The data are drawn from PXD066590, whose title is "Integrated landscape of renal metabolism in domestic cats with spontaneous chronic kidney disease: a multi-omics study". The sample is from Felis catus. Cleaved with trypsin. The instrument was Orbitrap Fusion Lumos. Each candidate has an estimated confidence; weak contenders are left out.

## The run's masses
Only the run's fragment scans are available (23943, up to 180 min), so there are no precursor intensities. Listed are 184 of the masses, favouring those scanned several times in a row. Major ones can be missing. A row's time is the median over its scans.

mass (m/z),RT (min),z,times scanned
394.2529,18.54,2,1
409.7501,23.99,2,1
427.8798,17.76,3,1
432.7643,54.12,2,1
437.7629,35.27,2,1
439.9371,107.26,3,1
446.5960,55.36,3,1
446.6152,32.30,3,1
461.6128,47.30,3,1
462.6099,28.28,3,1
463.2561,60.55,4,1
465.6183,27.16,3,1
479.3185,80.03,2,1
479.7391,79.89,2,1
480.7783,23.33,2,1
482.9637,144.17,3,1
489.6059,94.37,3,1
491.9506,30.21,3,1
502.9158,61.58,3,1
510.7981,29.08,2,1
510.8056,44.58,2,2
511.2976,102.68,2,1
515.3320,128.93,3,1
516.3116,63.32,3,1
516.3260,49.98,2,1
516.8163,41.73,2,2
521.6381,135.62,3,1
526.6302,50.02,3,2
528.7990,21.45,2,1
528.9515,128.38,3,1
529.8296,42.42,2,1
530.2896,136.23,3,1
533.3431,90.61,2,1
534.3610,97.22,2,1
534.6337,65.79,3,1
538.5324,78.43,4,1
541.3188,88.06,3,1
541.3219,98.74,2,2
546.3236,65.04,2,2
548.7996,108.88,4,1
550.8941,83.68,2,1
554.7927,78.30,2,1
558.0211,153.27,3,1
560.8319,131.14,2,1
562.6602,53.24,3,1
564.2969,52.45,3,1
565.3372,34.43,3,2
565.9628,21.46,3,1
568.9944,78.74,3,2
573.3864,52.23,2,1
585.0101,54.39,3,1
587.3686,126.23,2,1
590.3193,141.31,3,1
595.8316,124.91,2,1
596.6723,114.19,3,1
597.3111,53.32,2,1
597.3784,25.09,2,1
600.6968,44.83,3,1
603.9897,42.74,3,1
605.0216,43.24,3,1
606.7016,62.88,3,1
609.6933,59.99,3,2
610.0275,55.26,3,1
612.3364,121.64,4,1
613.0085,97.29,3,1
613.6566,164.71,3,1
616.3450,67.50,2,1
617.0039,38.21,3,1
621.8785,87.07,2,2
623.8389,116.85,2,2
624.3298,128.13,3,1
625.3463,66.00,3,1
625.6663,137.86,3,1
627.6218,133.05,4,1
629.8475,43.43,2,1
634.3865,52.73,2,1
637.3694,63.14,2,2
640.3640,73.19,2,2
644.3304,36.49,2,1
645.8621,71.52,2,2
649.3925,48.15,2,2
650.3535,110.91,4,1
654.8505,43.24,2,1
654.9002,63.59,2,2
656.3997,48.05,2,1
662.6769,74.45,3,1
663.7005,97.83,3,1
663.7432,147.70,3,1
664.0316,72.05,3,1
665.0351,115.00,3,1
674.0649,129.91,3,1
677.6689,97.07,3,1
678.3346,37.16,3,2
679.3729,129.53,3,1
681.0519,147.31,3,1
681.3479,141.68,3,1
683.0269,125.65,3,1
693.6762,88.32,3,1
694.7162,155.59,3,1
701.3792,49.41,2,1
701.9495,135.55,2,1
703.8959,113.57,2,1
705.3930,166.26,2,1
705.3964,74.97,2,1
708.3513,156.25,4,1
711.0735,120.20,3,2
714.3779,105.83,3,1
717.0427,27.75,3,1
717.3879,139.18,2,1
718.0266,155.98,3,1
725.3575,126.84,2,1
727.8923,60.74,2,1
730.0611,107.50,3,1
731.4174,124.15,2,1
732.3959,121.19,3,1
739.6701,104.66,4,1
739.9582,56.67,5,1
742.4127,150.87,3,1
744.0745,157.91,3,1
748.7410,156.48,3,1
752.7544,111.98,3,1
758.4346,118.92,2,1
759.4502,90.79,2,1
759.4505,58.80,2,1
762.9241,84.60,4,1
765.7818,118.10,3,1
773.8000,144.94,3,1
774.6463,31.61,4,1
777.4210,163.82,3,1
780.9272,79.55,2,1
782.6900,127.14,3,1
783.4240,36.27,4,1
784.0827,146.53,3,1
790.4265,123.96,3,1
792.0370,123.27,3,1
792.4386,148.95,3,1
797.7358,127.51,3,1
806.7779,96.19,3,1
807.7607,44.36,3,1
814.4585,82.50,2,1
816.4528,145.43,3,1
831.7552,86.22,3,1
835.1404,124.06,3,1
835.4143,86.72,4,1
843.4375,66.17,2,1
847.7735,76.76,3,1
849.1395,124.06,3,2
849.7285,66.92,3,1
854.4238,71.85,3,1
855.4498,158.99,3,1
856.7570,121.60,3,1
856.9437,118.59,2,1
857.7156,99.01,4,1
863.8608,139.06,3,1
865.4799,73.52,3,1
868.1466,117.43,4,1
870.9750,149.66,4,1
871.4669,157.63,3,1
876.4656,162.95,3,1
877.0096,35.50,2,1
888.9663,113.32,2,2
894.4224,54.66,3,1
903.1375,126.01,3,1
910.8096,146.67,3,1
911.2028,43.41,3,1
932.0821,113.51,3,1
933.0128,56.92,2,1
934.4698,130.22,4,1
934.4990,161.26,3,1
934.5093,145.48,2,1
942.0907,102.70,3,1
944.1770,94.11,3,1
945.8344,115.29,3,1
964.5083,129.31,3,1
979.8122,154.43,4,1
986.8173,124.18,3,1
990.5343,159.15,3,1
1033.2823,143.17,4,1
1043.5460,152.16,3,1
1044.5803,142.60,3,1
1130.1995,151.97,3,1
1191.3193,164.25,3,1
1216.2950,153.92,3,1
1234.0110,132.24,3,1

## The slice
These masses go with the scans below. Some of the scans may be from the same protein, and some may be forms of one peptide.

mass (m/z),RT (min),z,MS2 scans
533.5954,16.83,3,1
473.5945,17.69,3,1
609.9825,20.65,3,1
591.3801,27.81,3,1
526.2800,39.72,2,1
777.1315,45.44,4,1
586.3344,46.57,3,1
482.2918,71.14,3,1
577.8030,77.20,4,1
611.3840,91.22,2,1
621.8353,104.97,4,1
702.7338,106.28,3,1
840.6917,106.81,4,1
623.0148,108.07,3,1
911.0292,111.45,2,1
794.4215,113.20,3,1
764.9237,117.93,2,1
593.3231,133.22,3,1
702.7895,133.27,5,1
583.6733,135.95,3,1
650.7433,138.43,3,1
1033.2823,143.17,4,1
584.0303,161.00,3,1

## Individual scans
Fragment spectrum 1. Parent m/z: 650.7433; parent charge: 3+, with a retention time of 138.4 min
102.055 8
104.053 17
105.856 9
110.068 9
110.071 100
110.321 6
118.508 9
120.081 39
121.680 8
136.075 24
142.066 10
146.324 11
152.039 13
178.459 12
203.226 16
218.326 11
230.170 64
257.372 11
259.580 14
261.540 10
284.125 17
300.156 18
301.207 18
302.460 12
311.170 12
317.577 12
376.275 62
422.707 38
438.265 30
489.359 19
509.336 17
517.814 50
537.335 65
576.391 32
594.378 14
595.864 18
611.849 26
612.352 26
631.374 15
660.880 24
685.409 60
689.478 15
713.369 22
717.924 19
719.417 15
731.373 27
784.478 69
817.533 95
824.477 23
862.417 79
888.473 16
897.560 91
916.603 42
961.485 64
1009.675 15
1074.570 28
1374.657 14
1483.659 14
Matches:
#1 (+229.16)-LDQVVIHVGALSLK(+229.16)	99%
From: N-acetylneuraminate lyase (NPL, A0ABI7WEC0)
Interpreted peaks: 110.07 -> immonium H, 230.17 -> whole tag, 376.28 -> y1, 489.36 -> y2, 517.81 -> b7^2, 576.39 -> y3, 595.86 -> b9^2, 631.37 -> b10^2, 685.41 -> b4, 689.48 -> y4, 784.48 -> b5, 817.53 -> y6, 897.56 -> b6, 916.60 -> y7

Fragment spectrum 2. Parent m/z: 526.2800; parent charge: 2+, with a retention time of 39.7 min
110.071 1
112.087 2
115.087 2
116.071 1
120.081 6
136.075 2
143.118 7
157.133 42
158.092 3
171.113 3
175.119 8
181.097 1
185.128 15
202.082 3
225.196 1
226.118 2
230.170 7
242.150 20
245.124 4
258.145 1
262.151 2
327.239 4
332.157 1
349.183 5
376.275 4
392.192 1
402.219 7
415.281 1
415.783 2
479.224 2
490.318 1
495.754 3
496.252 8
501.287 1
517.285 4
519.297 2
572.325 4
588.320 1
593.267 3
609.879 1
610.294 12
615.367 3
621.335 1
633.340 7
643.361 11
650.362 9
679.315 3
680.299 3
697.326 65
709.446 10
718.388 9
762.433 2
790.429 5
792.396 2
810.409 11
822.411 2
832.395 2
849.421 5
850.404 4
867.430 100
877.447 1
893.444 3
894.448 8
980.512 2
Matches:
#1 ALGLSNFSSR	99%
From: Aldo-keto reductase family 1 member A1 (AKR1A1, A0ABI8A0B5)
Interpreted peaks: 112.09 -> immonium R-17, 120.08 -> immonium F, 143.12 -> int. LG-28, 157.13 -> a2, 158.09 -> y1-17, 171.11 -> int. LG, 175.12 -> y1, 185.13 -> b2, 202.08 -> int. SN, 242.15 -> b3, 245.12 -> y2-17, 258.15 -> int. GLS, 262.15 -> y2, 332.16 -> y3-17, 349.18 -> y3, 479.22 -> y4-17, 496.25 -> y4, 593.27 -> y5-17, 610.29 -> y5, 679.32 -> y6-18, 680.30 -> y6-17, 697.33 -> y6, 792.40 -> y7-18, 810.41 -> y7, 849.42 -> y8-18, 850.40 -> y8-17, 867.43 -> y8, 877.45 -> b9, 980.51 -> y9

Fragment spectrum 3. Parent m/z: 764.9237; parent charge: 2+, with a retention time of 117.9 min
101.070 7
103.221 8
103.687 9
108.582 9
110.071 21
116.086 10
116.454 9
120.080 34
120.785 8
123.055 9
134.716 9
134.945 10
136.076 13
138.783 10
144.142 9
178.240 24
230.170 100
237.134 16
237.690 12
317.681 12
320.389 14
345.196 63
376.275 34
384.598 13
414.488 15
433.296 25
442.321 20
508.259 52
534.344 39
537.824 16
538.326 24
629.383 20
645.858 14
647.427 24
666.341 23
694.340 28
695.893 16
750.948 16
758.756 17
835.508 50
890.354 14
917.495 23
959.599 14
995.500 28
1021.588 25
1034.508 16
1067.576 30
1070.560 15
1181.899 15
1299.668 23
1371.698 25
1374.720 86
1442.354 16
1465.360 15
Matches:
#1 (+229.16)-DYWSTLTGK(+229.16)	99%
From: Apolipoprotein C-III (APOC3, A0ABI7YC48)
Interpreted peaks: 136.08 -> immonium Y, 230.17 -> whole tag, 345.20 -> b1, 376.28 -> y1, 433.30 -> y2, 508.26 -> b2, 534.34 -> y3, 647.43 -> y4, 666.34 -> a3, 694.34 -> b3, 835.51 -> y6, 995.50 -> b6, 1021.59 -> y7

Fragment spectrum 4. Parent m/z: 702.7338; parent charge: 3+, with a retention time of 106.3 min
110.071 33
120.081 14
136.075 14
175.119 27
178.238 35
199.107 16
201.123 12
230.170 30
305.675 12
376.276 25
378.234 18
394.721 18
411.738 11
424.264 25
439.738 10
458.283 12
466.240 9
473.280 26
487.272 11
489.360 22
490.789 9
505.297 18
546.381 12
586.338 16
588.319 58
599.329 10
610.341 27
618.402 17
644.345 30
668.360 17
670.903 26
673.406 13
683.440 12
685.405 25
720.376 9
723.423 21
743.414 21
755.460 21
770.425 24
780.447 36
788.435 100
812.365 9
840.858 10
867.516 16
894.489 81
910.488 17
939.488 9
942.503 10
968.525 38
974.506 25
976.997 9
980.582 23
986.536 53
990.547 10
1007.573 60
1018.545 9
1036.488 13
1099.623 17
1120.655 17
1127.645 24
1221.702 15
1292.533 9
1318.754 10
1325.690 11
Matches:
#1 (+229.16)-EQTLSPTIINGLHNIAR	99%
From: Protein transport protein Sec31A (SEC31A, A0ABI7YAX8)
Interpreted peaks: 110.07 -> immonium H, 175.12 -> y1, 199.11 -> int. PT, 201.12 -> int. LS, 230.17 -> whole tag, 305.68 -> y5^2, 473.28 -> y4, 487.27 -> b2, 588.32 -> b3, 610.34 -> y5, 723.42 -> y6, 770.43 -> b5-18, 780.45 -> y7, 788.44 -> b5, 894.49 -> y8, 968.53 -> b7-18, 986.54 -> b7, 990.55 -> y9-17, 1007.57 -> y9, 1099.62 -> b8, 1120.66 -> y10, 1221.70 -> y11, 1318.75 -> y12
Likely also present: (+229.16)-VEQVLSLEPQHELK(+229.16) (3+), giving 376.28 -> y1, 458.28 -> b2, 489.36 -> y2, 586.34 -> b3, 618.40 -> y3, 685.41 -> b4, 755.46 -> y4, 1127.65 -> b8

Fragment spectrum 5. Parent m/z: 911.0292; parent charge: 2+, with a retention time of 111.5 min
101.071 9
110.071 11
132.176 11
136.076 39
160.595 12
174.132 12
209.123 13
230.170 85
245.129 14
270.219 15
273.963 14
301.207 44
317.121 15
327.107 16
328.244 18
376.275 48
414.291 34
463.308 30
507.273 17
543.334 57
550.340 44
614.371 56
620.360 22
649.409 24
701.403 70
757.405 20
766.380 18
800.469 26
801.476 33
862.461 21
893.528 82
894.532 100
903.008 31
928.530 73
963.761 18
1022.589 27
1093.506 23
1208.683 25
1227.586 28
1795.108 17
Matches:
#1 (+229.16)-ALEASVQPFVSSK(+229.16)	99%
From: Enoyl-[acyl-carrier-protein] reductase, mitochondrial (MECR, A0ABI8A2H0)
Interpreted peaks: 101.07 -> immonium Q, 230.17 -> whole tag, 245.13 -> int. PF, 301.21 -> b1, 376.28 -> y1, 414.29 -> b2, 463.31 -> y2, 543.33 -> b3, 550.34 -> y3, 614.37 -> b4, 649.41 -> y4, 701.40 -> b5, 800.47 -> b6, 893.53 -> y6, 928.53 -> b7

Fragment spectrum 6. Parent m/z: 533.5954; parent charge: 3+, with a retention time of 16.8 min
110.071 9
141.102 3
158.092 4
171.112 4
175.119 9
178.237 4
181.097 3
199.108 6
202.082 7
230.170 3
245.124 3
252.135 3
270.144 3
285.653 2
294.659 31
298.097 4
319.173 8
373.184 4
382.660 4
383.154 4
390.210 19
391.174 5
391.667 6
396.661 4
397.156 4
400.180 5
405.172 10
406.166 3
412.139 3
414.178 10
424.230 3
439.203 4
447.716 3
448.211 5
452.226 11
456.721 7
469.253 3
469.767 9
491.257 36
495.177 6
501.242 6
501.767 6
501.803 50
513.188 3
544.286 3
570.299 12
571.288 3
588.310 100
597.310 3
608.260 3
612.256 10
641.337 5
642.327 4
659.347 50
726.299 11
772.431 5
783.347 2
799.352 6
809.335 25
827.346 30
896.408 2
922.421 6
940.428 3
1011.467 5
Matches:
#1 SNIHC(+57.02)NTIAPTAGSR	99%
From: Ketoreductase domain-containing protein (HSD17B4, A0ABI7YJ45)
Interpreted peaks: 110.07 -> immonium H, 158.09 -> y1-17, 171.11 -> int. PT-28, 175.12 -> y1, 181.10 -> int. PT-18, 199.11 -> int. PT, 202.08 -> b2, 245.12 -> y2-17, 252.14 -> int. APT-18, 270.14 -> int. APT, 285.65 -> y6-18^2, 294.66 -> y6^2, 298.10 -> int. HC(+57.02), 319.17 -> y3, 373.18 -> y4-17, 390.21 -> y4, 405.17 -> b7-18^2, 412.14 -> int. HC(+57.02)N, 414.18 -> b7^2, 424.23 -> a4, 452.23 -> b4, 491.26 -> y5, 513.19 -> int. HC(+57.02)NT, 570.30 -> y6-18, 571.29 -> y6-17, 588.31 -> y6, 612.26 -> b5, 641.34 -> y7-18, 642.33 -> y7-17, 659.35 -> y7, 726.30 -> b6, 772.43 -> y8, 799.35 -> a7, 809.34 -> b7-18, 827.35 -> b7, 922.42 -> b8-18, 940.43 -> b8, 1011.47 -> b9

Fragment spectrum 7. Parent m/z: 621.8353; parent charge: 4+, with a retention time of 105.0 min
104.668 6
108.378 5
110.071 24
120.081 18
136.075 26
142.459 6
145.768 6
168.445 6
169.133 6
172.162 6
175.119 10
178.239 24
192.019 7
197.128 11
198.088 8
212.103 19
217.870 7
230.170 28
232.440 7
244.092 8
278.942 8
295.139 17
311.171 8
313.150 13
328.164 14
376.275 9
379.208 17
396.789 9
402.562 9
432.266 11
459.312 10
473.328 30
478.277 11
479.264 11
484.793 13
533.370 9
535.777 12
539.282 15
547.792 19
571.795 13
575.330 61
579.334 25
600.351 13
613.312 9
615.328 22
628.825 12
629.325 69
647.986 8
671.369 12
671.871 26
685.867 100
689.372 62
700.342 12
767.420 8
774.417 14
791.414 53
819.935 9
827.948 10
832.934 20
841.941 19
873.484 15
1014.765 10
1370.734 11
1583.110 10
Matches:
#1 (+229.16)-VIEDRDHYIPNTLNPVFGR	99%
From: C2 domain-containing protein (MYOF, A0ABI7XJ63)
Interpreted peaks: 110.07 -> immonium H, 120.08 -> immonium F, 136.08 -> immonium Y, 169.13 -> int. PV-28, 175.12 -> y1, 197.13 -> int. PV, 212.10 -> int. PN, 230.17 -> whole tag, 295.14 -> int. PNT-18, 311.17 -> int. NPV, 313.15 -> int. PNT, 379.21 -> y3, 478.28 -> y4, 479.26 -> b6^2, 539.28 -> b7-17^2, 547.79 -> b7^2, 575.33 -> y5, 629.33 -> b8^2, 685.87 -> b9^2, 689.37 -> y6, 791.41 -> b11^2, 832.93 -> b12-18^2, 841.94 -> b12^2, 1370.73 -> b9

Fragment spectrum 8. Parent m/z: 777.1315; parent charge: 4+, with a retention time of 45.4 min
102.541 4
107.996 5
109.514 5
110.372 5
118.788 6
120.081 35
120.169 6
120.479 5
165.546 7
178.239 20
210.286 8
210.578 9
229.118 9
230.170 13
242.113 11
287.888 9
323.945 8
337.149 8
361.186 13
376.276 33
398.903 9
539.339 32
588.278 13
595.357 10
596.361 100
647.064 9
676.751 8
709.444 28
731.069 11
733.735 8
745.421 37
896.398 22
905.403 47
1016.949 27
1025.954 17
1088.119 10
Matches:
#1 IDSDGGVSTNHTSHAASTAPSGFAGAIGYK(+229.16)	60%
#2 other	40%
From: Ketoreductase domain-containing protein (HSD17B4, A0ABI7YJ45), if the peptide is right
Interpreted peaks: 120.08 -> immonium F, 229.12 -> b2, 230.17 -> whole tag, 242.11 -> int. PSG, 376.28 -> y1, 539.34 -> y2, 596.36 -> y3, 709.44 -> y4, 896.40 -> b19-18^2, 905.40 -> b19^2, 1016.95 -> b22-18^2, 1025.95 -> b22^2

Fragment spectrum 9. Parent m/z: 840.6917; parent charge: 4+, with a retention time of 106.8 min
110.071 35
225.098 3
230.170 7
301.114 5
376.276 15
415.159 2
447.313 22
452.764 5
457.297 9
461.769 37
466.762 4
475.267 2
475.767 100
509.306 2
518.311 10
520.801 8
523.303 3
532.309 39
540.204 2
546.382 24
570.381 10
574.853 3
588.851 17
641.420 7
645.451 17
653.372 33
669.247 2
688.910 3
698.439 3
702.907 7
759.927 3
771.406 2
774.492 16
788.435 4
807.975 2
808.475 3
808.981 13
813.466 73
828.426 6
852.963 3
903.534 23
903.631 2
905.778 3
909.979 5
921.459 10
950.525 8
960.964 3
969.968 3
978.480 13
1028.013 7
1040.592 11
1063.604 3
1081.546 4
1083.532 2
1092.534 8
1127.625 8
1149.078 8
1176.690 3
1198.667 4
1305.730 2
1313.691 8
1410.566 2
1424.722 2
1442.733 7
Matches:
#1 (+229.16)-AGVLAGDHLIEVNGENVEDASHEEVVAK(+229.16)	99%
From: PDZ domain-containing protein (PDZK1, A0ABI7ZKX1)
Interpreted peaks: 110.07 -> immonium H, 225.10 -> int. SH, 230.17 -> whole tag, 301.11 -> int. NGE, 376.28 -> y1, 415.16 -> int. NGEN, 447.31 -> y2, 457.30 -> b3, 466.76 -> b8-18^2, 475.77 -> b8^2, 520.80 -> y7^2, 523.30 -> b9-18^2, 532.31 -> b9^2, 546.38 -> y3, 570.38 -> b4, 588.85 -> b10^2, 641.42 -> b5, 645.45 -> y4, 653.37 -> b11^2, 698.44 -> b6, 702.91 -> b12^2, 759.93 -> b13^2, 771.41 -> y12^2, 774.49 -> y5, 788.44 -> b14^2, 813.47 -> b7, 828.43 -> y13^2, 852.96 -> b15^2, 903.53 -> y6, 905.78 -> b24^3, 909.98 -> b16^2, 921.46 -> y15^2, 950.53 -> b8, 969.97 -> y16-17^2, 978.48 -> y16^2, 1028.01 -> y17^2, 1040.59 -> y7, 1063.60 -> b9, 1081.55 -> b19^2, 1083.53 -> y18-18^2, 1092.53 -> y18^2, 1127.63 -> y8, 1149.08 -> y19^2, 1176.69 -> b10, 1198.67 -> y9, 1305.73 -> b11, 1313.69 -> y10, 1424.72 -> y11-18, 1442.73 -> y11

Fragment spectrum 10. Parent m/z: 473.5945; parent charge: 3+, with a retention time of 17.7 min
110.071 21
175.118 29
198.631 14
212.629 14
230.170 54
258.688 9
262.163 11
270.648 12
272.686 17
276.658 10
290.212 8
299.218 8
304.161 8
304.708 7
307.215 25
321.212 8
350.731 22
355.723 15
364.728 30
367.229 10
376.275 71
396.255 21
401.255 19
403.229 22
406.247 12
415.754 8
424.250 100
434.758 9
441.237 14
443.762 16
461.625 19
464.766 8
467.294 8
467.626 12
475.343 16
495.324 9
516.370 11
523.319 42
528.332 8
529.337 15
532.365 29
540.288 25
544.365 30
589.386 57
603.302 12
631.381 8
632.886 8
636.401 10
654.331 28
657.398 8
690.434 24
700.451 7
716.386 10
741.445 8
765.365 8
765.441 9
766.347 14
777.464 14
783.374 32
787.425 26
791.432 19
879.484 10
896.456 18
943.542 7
Matches:
#1 (+229.16)-GHVLENHVER	99%
From: Inter-alpha-trypsin inhibitor heavy chain H1 (ITIH1, A0ABI8AD18)
Interpreted peaks: 110.07 -> immonium H, 175.12 -> y1, 212.63 -> b2^2, 230.17 -> whole tag, 262.16 -> b3^2, 270.65 -> y4^2, 304.16 -> y2, 396.26 -> a2, 403.23 -> y3, 424.25 -> b2, 495.32 -> a3, 523.32 -> b3, 540.29 -> y4, 636.40 -> b4, 654.33 -> y5, 765.37 -> y6-18, 765.44 -> b5, 766.35 -> y6-17, 783.37 -> y6, 879.48 -> b6, 896.46 -> y7

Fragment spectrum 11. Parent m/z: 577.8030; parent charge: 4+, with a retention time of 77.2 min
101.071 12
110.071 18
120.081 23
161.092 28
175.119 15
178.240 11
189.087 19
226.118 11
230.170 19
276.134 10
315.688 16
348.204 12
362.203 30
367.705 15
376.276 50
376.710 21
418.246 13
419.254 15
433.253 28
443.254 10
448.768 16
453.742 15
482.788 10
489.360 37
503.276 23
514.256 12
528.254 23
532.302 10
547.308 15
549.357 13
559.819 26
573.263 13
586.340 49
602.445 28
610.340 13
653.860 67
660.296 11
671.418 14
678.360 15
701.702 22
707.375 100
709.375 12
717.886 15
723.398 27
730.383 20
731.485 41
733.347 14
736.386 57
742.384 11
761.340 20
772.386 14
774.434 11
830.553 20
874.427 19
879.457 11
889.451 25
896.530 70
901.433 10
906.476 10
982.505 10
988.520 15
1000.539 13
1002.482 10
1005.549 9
Matches:
#1 TSSAREELQSTLVFEEIGRR	99%
From: Ketoreductase domain-containing protein (HSD17B4, A0ABI7YJ45)
Interpreted peaks: 101.07 -> immonium Q, 120.08 -> immonium F, 161.09 -> a2, 175.12 -> y1, 189.09 -> b2, 315.69 -> y5^2, 453.74 -> y7^2, 503.28 -> y8^2, 559.82 -> y9^2, 610.34 -> y10^2, 653.86 -> y11^2, 678.36 -> y17^3, 707.38 -> y18^3, 709.38 -> y12-17^2, 717.89 -> y12^2, 733.35 -> a7, 736.39 -> y19^3, 742.38 -> y6-17, 761.34 -> b7, 774.43 -> y13^2, 874.43 -> b8, 889.45 -> y7-17, 906.48 -> y7, 988.52 -> y8-17, 1002.48 -> b9, 1005.55 -> y8

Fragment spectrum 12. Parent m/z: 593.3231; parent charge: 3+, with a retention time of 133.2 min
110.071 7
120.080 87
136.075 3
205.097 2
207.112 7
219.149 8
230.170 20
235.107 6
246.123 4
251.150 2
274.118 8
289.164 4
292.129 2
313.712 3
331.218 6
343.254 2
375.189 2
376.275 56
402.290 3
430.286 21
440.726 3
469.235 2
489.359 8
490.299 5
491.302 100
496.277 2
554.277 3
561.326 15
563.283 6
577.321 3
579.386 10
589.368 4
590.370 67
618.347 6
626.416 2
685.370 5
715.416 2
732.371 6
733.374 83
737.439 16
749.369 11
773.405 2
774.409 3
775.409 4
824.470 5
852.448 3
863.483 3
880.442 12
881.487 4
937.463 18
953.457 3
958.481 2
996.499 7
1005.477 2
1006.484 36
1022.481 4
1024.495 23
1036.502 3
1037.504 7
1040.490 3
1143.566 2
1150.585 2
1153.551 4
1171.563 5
Matches: no confident match

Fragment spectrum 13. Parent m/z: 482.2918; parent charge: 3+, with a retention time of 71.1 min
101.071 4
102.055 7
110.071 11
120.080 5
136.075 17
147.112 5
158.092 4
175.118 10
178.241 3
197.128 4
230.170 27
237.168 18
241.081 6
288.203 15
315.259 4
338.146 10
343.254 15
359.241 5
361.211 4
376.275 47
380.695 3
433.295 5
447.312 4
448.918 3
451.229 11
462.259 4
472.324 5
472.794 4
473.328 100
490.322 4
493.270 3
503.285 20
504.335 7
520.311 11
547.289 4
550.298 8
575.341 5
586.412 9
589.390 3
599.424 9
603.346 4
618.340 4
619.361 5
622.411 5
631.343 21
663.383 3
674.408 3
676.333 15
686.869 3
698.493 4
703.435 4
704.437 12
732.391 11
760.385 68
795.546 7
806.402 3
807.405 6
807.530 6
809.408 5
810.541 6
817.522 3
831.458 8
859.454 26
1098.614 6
Matches:
#1 (+229.16)-IC(+57.02)QEVLPK(+229.16)	99%
From: NIPSNAP domain-containing protein (NIPSNAP2, A0ABI7XNY6)
Interpreted peaks: 101.07 -> immonium Q, 102.06 -> immonium E, 230.17 -> whole tag, 237.17 -> y2^2, 315.26 -> a1, 343.25 -> b1, 376.28 -> y1, 473.33 -> y2, 503.29 -> b2, 586.41 -> y3, 603.35 -> a3, 631.34 -> b3, 732.39 -> a4, 760.39 -> b4, 831.46 -> a5, 859.45 -> b5

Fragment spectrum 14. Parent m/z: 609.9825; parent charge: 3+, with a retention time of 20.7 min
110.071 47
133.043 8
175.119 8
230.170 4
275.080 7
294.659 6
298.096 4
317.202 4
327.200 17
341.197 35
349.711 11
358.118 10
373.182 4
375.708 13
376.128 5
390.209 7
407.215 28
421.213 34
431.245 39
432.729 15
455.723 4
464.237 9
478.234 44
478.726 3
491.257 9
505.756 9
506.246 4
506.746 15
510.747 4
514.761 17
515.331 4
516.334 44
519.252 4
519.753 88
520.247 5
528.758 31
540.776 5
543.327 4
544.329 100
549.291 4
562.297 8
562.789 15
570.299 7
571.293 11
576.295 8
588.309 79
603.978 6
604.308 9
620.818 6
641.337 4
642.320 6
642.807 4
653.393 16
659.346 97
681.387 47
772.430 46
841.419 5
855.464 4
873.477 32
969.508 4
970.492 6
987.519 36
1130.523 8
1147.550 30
Compared with scan 6, the neutral mass is about 229.16 Da heavier. Shared peaks include that scan's y1, y4, y5, y6, y6^2, y7 and y8. Shifted by that mass, divided by the ion's charge: scan 6's b2 to 431.25, b4 to 681.39, b5 to 841.42, b7^2 to 528.76.
Matches:
#1 (+229.16)-SNIHC(+57.02)NTIAPTAGSR	99%
From: Ketoreductase domain-containing protein (HSD17B4, A0ABI7YJ45)
Interpreted peaks: 110.07 -> immonium H, 133.04 -> immonium C(cam), 175.12 -> y1, 230.17 -> whole tag, 275.08 -> int. C(+57.02)N, 294.66 -> y6^2, 298.10 -> int. HC(+57.02), 317.20 -> b1, 341.20 -> b4^2, 358.12 -> int. C(+57.02)NT-18, 373.18 -> y4-17, 376.13 -> int. C(+57.02)NT, 390.21 -> y4, 421.21 -> b5^2, 431.25 -> b2, 478.23 -> b6^2, 491.26 -> y5, 516.33 -> a3, 519.75 -> b7-18^2, 520.25 -> b7-17^2, 528.76 -> b7^2, 544.33 -> b3, 570.30 -> y6-18, 576.30 -> b8-18^2, 588.31 -> y6, 603.98 -> prec-18^3, 604.31 -> prec-17^3, 620.82 -> b9^2, 641.34 -> y7-18, 642.32 -> y7-17, 642.81 -> y12^2, 653.39 -> a4, 659.35 -> y7, 681.39 -> b4, 772.43 -> y8, 841.42 -> b5, 855.46 -> y9-18, 873.48 -> y9, 969.51 -> y10-18, 970.49 -> y10-17, 987.52 -> y10, 1130.52 -> y11-17, 1147.55 -> y11

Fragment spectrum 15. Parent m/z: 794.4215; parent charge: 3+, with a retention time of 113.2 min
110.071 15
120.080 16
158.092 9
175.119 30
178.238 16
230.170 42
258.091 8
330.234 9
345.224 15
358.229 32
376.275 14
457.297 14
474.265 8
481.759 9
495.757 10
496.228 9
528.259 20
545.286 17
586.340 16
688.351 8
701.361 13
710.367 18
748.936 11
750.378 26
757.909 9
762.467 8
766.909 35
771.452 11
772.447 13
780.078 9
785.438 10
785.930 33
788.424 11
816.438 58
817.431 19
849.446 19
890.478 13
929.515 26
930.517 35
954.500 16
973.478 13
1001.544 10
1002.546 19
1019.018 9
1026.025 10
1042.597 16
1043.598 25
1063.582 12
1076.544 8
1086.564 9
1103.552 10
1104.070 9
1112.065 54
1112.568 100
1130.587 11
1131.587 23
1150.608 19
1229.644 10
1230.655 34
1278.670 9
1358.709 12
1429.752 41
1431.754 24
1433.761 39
Matches:
#1 (+229.16)-TSSAREELQSTLVFEEIGR	99%
From: Ketoreductase domain-containing protein (HSD17B4, A0ABI7YJ45)
Interpreted peaks: 120.08 -> immonium F, 158.09 -> y1-17, 175.12 -> y1, 230.17 -> whole tag, 345.22 -> y3, 474.27 -> y4, 495.76 -> b7^2, 701.36 -> b11-18^2, 710.37 -> b11^2, 750.38 -> y6, 757.91 -> b12-18^2, 766.91 -> b12^2, 788.42 -> prec-18^3, 816.44 -> b13^2, 849.45 -> y7, 954.50 -> b15^2, 973.48 -> b7-17, 1019.02 -> b16^2, 1026.03 -> y18^2, 1063.58 -> y9, 1086.56 -> b8-17, 1104.07 -> b18^2, 1150.61 -> y10, 1278.67 -> y11

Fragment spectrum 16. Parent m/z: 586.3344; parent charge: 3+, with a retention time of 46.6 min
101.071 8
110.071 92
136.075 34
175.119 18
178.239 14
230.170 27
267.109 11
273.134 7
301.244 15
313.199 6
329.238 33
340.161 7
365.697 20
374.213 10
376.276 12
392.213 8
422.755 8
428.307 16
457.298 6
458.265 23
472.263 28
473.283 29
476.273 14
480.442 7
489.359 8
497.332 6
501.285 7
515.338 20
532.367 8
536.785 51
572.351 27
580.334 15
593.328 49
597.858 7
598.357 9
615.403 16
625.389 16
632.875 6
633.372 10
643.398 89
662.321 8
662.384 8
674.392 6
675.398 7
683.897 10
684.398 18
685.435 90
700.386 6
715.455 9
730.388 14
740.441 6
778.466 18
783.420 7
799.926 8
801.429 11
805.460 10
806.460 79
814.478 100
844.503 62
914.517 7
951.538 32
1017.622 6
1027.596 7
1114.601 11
Matches:
#1 (+229.16)-VVSQYHELVVQAR	99%
From: MICOS complex subunit MIC60 (IMMT, A0ABI7VZU1)
Interpreted peaks: 101.07 -> immonium Q, 110.07 -> immonium H, 136.08 -> immonium Y, 175.12 -> y1, 230.17 -> whole tag, 267.11 -> int. HE, 301.24 -> a1, 329.24 -> b1, 374.21 -> y3, 428.31 -> b2, 472.26 -> b6^2, 473.28 -> y4, 476.27 -> y8^2, 497.33 -> b3-18, 515.34 -> b3, 536.79 -> b7^2, 572.35 -> y5, 580.33 -> prec-18^3, 593.33 -> b8^2, 615.40 -> a4, 625.39 -> b4-18, 643.40 -> b4, 685.44 -> y6, 778.47 -> a5, 806.46 -> b5, 814.48 -> y7, 951.54 -> y8, 1114.60 -> y9

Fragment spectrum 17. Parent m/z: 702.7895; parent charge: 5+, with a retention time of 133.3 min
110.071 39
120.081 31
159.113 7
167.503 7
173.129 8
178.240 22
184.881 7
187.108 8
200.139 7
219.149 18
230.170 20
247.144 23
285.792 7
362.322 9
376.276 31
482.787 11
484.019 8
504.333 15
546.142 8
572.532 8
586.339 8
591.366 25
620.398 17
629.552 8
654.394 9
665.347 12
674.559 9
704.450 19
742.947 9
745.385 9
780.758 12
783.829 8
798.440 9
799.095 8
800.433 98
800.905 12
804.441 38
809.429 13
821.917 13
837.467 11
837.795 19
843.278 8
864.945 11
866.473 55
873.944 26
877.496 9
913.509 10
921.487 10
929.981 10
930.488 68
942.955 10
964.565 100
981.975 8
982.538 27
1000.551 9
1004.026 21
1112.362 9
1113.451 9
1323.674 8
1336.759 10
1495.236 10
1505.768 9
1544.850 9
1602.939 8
Matches:
#1 (+229.16)-QIDDVLSVASVRPAVLQVEC(+57.02)HPYLSQK(+229.16)	99%
From: Aldo-keto reductase family 1 member A1 (AKR1A1, A0ABI8A0B5)
Interpreted peaks: 110.07 -> immonium H, 159.11 -> int. SV-28, 187.11 -> int. SV, 230.17 -> whole tag, 376.28 -> y1, 482.79 -> y6^2, 504.33 -> y2, 586.34 -> b3, 591.37 -> y3, 704.45 -> y4, 745.39 -> y10^2, 780.76 -> y18^3, 800.43 -> b5, 800.91 -> y11-17^2, 804.44 -> y19^3, 837.47 -> y20^3, 837.80 -> y20^3 iso1, 866.47 -> y21^3, 964.57 -> y6, 982.54 -> b7-18, 1000.55 -> b7

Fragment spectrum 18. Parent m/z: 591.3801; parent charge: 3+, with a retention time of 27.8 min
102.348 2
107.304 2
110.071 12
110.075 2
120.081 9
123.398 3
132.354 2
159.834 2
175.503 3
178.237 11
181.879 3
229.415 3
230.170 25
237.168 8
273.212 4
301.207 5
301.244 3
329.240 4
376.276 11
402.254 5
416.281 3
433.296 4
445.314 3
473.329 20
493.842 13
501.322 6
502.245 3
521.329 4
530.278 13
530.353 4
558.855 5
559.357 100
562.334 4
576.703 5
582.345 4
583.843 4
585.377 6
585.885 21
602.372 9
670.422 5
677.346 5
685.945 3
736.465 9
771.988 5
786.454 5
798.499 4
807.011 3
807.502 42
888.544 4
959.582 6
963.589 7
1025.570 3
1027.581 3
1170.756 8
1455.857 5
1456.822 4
Matches:
#1 (+229.16)-ATVTPSPVK(+229.16)GK(+229.16)	99%
From: Nuclear casein kinase and cyclin dependent kinase substrate 1 (NUCKS1, A0ABI7XUI0)
Interpreted peaks: 230.17 -> whole tag, 273.21 -> a1, 301.21 -> b1, 376.28 -> y1, 402.25 -> b2, 433.30 -> y2, 445.31 -> y4^2, 473.33 -> a3, 493.84 -> y5^2, 501.32 -> b3, 585.38 -> prec-18^3, 585.89 -> y7^2, 602.37 -> b4, 670.42 -> b9^2, 685.95 -> y9^2, 736.47 -> y10^2, 786.45 -> b6, 1170.76 -> y7

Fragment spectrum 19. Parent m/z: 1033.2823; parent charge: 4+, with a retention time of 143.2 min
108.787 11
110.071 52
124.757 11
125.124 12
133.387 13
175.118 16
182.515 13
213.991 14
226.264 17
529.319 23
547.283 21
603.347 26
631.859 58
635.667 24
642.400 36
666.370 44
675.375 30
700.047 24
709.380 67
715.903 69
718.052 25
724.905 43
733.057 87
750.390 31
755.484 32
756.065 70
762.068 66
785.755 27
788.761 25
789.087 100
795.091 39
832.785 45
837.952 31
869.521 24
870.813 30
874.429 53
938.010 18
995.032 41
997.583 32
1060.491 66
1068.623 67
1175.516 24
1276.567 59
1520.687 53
Matches:
#1 (+229.16)-GIEILNQAHGSVPELSNHASVLIMLTDGEPTEGVTDR as its M+1 isotope	99%
From: Inter-alpha-trypsin inhibitor heavy chain H1 (ITIH1, A0ABI8AD18)
Interpreted peaks: 110.07 -> immonium H, 175.12 -> y1, 529.32 -> b3, 547.28 -> y5, 603.35 -> b9^2, 631.86 -> b10^2, 642.40 -> b4, 666.37 -> b11-18^2, 675.38 -> b11^2, 709.38 -> b18^3, 715.90 -> b12-18^2, 724.91 -> b12^2, 733.06 -> b19^3, 755.48 -> b5, 762.07 -> b20^3, 795.09 -> b21^3, 832.79 -> b22^3, 837.95 -> b14^2, 869.52 -> b6, 874.43 -> y8, 938.01 -> b16^2, 995.03 -> b17^2, 997.58 -> b7, 1060.49 -> y10, 1068.62 -> b8, 1175.52 -> y11, 1276.57 -> y12, 1520.69 -> y14

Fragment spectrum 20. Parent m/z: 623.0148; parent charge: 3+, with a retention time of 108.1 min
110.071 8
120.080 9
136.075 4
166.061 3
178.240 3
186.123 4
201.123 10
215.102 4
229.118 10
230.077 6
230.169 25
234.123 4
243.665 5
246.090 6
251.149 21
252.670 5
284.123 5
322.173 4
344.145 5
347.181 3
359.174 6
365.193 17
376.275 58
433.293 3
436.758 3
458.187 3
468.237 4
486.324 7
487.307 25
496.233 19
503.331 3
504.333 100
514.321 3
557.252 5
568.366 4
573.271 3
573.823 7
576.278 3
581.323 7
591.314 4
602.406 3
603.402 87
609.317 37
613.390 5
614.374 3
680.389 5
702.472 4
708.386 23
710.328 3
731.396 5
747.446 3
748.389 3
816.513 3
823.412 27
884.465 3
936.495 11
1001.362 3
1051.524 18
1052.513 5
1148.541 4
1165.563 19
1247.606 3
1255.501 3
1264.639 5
Matches:
#1 LHNMIVDLDNVVQK(+229.16)	99%
From: MICOS complex subunit MIC60 (IMMT, A0ABI7VZU1)
Interpreted peaks: 110.07 -> immonium H, 201.12 -> int. DL-28, 215.10 -> int. VD, 229.12 -> int. DL, 230.08 -> int. DN, 230.17 -> whole tag, 246.09 -> int. NM, 251.15 -> b2, 252.67 -> y2^2, 344.15 -> int. DLD, 347.18 -> b3-18, 359.17 -> int. NMI, 365.19 -> b3, 376.28 -> y1, 458.19 -> int. DLDN, 468.24 -> a4, 486.32 -> y2-18, 487.31 -> y2-17, 496.23 -> b4, 504.33 -> y2, 581.32 -> a5, 603.40 -> y3, 609.32 -> b5, 680.39 -> a6, 702.47 -> y4, 708.39 -> b6, 816.51 -> y5, 823.41 -> b7, 936.50 -> b8, 1051.52 -> b9, 1148.54 -> b10-17, 1165.56 -> b10, 1247.61 -> b11-17, 1264.64 -> b11

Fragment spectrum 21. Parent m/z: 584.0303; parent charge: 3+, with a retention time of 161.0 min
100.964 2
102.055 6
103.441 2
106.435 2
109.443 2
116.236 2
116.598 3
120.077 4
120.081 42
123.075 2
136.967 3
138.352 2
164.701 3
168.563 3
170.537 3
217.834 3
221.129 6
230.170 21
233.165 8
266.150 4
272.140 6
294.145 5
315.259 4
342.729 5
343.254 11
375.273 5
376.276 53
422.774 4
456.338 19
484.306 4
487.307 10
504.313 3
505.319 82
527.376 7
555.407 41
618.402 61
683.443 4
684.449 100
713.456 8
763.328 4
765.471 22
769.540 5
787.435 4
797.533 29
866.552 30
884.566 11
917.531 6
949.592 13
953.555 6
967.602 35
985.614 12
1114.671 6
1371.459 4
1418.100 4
Matches:
#1 (+229.16)-ILVELSTFLEK(+229.16)	99%
From: C2 domain-containing protein (MYOF, A0ABI7XJ63)
Interpreted peaks: 102.06 -> immonium E, 120.08 -> immonium F, 230.17 -> whole tag, 315.26 -> a1, 343.25 -> b1, 376.28 -> y1, 456.34 -> b2, 487.31 -> y2-18, 505.32 -> y2, 555.41 -> b3, 618.40 -> y3, 684.45 -> b4, 765.47 -> y4, 769.54 -> a5, 797.53 -> b5, 866.55 -> b6-18, 884.57 -> b6, 953.56 -> y6, 967.60 -> b7-18, 985.61 -> b7, 1114.67 -> b8-18

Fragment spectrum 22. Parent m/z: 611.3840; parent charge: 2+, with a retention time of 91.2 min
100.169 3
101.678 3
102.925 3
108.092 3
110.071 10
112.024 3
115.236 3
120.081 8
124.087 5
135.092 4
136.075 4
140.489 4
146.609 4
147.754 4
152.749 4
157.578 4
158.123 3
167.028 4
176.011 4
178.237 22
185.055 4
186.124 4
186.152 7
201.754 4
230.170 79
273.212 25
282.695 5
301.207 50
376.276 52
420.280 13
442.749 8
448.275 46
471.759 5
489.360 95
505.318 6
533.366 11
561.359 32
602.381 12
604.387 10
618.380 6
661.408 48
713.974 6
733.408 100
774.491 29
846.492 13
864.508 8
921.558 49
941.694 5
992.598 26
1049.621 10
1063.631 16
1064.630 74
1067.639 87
Matches:
#1 (+229.16)-AFIGDIK(+229.16)	99%
From: Inter-alpha-trypsin inhibitor heavy chain H1 (ITIH1, A0ABI8AD18)
Interpreted peaks: 120.08 -> immonium F, 230.17 -> whole tag, 273.21 -> a1, 301.21 -> b1, 376.28 -> y1, 420.28 -> a2, 448.28 -> b2, 489.36 -> y2, 533.37 -> a3, 561.36 -> b3, 602.38 -> prec-18^2, 604.39 -> y3, 618.38 -> b4, 661.41 -> y4, 733.41 -> b5, 774.49 -> y5, 846.49 -> b6, 921.56 -> y6

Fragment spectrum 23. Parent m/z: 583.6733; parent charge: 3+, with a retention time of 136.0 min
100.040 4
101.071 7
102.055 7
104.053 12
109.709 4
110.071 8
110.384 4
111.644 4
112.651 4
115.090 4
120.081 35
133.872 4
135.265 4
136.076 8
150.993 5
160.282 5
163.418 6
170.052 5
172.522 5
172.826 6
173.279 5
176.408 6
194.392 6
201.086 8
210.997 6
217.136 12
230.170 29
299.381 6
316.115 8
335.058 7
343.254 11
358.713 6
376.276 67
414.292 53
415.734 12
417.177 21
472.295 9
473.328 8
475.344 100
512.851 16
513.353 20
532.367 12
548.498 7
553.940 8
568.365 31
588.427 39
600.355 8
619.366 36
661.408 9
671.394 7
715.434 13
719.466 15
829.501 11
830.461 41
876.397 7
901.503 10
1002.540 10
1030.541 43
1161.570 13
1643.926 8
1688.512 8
Matches:
#1 (+229.16)-LAPGFDAEMIVK(+229.16)	99%
From: peptidylprolyl isomerase (FKBP9, A0ABI7WEB9)
Interpreted peaks: 102.06 -> immonium E, 104.05 -> immonium M, 120.08 -> immonium F, 201.09 -> int. AE, 230.17 -> whole tag, 316.12 -> int. DAE, 343.25 -> b1, 376.28 -> y1, 414.29 -> b2, 417.18 -> int. PGFD, 475.34 -> y2, 568.37 -> b4, 588.43 -> y3, 715.43 -> b5, 719.47 -> y4, 830.46 -> b6, 901.50 -> b7, 1002.54 -> a8, 1030.54 -> b8

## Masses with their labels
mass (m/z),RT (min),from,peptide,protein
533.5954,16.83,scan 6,SNIHC(+57.02)NTIAPTAGSR,HSD17B4
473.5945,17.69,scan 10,(+229.16)-GHVLENHVER,ITIH1
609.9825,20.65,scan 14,(+229.16)-SNIHC(+57.02)NTIAPTAGSR,HSD17B4
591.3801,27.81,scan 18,(+229.16)-ATVTPSPVK(+229.16)GK(+229.16),NUCKS1
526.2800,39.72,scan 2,ALGLSNFSSR,AKR1A1
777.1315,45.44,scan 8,IDSDGGVSTNHTSHAASTAPSGFAGAIGYK(+229.16) (uncertain),"HSD17B4, if the peptide is right"
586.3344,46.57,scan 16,(+229.16)-VVSQYHELVVQAR,IMMT
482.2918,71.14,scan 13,(+229.16)-IC(+57.02)QEVLPK(+229.16),NIPSNAP2
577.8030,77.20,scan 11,TSSAREELQSTLVFEEIGRR,HSD17B4
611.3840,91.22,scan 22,(+229.16)-AFIGDIK(+229.16),ITIH1
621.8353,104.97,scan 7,(+229.16)-VIEDRDHYIPNTLNPVFGR,MYOF
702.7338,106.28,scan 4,(+229.16)-EQTLSPTIINGLHNIAR,SEC31A
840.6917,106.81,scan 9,(+229.16)-AGVLAGDHLIEVNGENVEDASHEEVVAK(+229.16),PDZK1
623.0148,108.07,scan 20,LHNMIVDLDNVVQK(+229.16),IMMT
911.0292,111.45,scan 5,(+229.16)-ALEASVQPFVSSK(+229.16),MECR
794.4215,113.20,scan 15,(+229.16)-TSSAREELQSTLVFEEIGR,HSD17B4
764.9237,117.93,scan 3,(+229.16)-DYWSTLTGK(+229.16),APOC3
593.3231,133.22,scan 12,unlabelled,-
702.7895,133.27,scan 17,(+229.16)-QIDDVLSVASVRPAVLQVEC(+57.02)HPYLSQK(+229.16),AKR1A1
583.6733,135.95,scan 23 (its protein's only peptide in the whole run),(+229.16)-LAPGFDAEMIVK(+229.16),FKBP9 (rests on one peptide)
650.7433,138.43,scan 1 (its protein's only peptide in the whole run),(+229.16)-LDQVVIHVGALSLK(+229.16),NPL (rests on one peptide)
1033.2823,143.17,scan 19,(+229.16)-GIEILNQAHGSVPELSNHASVLIMLTDGEPTEGVTDR as its M+1 isotope,ITIH1
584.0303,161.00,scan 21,(+229.16)-ILVELSTFLEK(+229.16),MYOF

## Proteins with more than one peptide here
- Scans 2 and 17: 2 peptides of Aldo-keto reductase family 1 member A1 (AKR1A1, A0ABI8A0B5). These scans cover residues 158-194 of its 325 residues.
- Scans 6, 11, 14 and 15: 3 peptides of Ketoreductase domain-containing protein (HSD17B4, A0ABI7YJ45). These scans cover residues 185-199 and 591-610 of its 712 residues. Scan 8 may belong here too.
- Scans 7 and 21: 2 peptides of C2 domain-containing protein (MYOF, A0ABI7XJ63). These scans cover residues 537-547 and 1605-1623 of its 2080 residues.
- Scans 10, 19 and 22: 3 peptides of Inter-alpha-trypsin inhibitor heavy chain H1 (ITIH1, A0ABI8AD18). These scans cover residues 107-113, 376-412 and 554-563 of its 910 residues.
- Scans 16 and 20: 2 peptides of MICOS complex subunit MIC60 (IMMT, A0ABI7VZU1). These scans cover residues 330-343 and 353-365 of its 757 residues.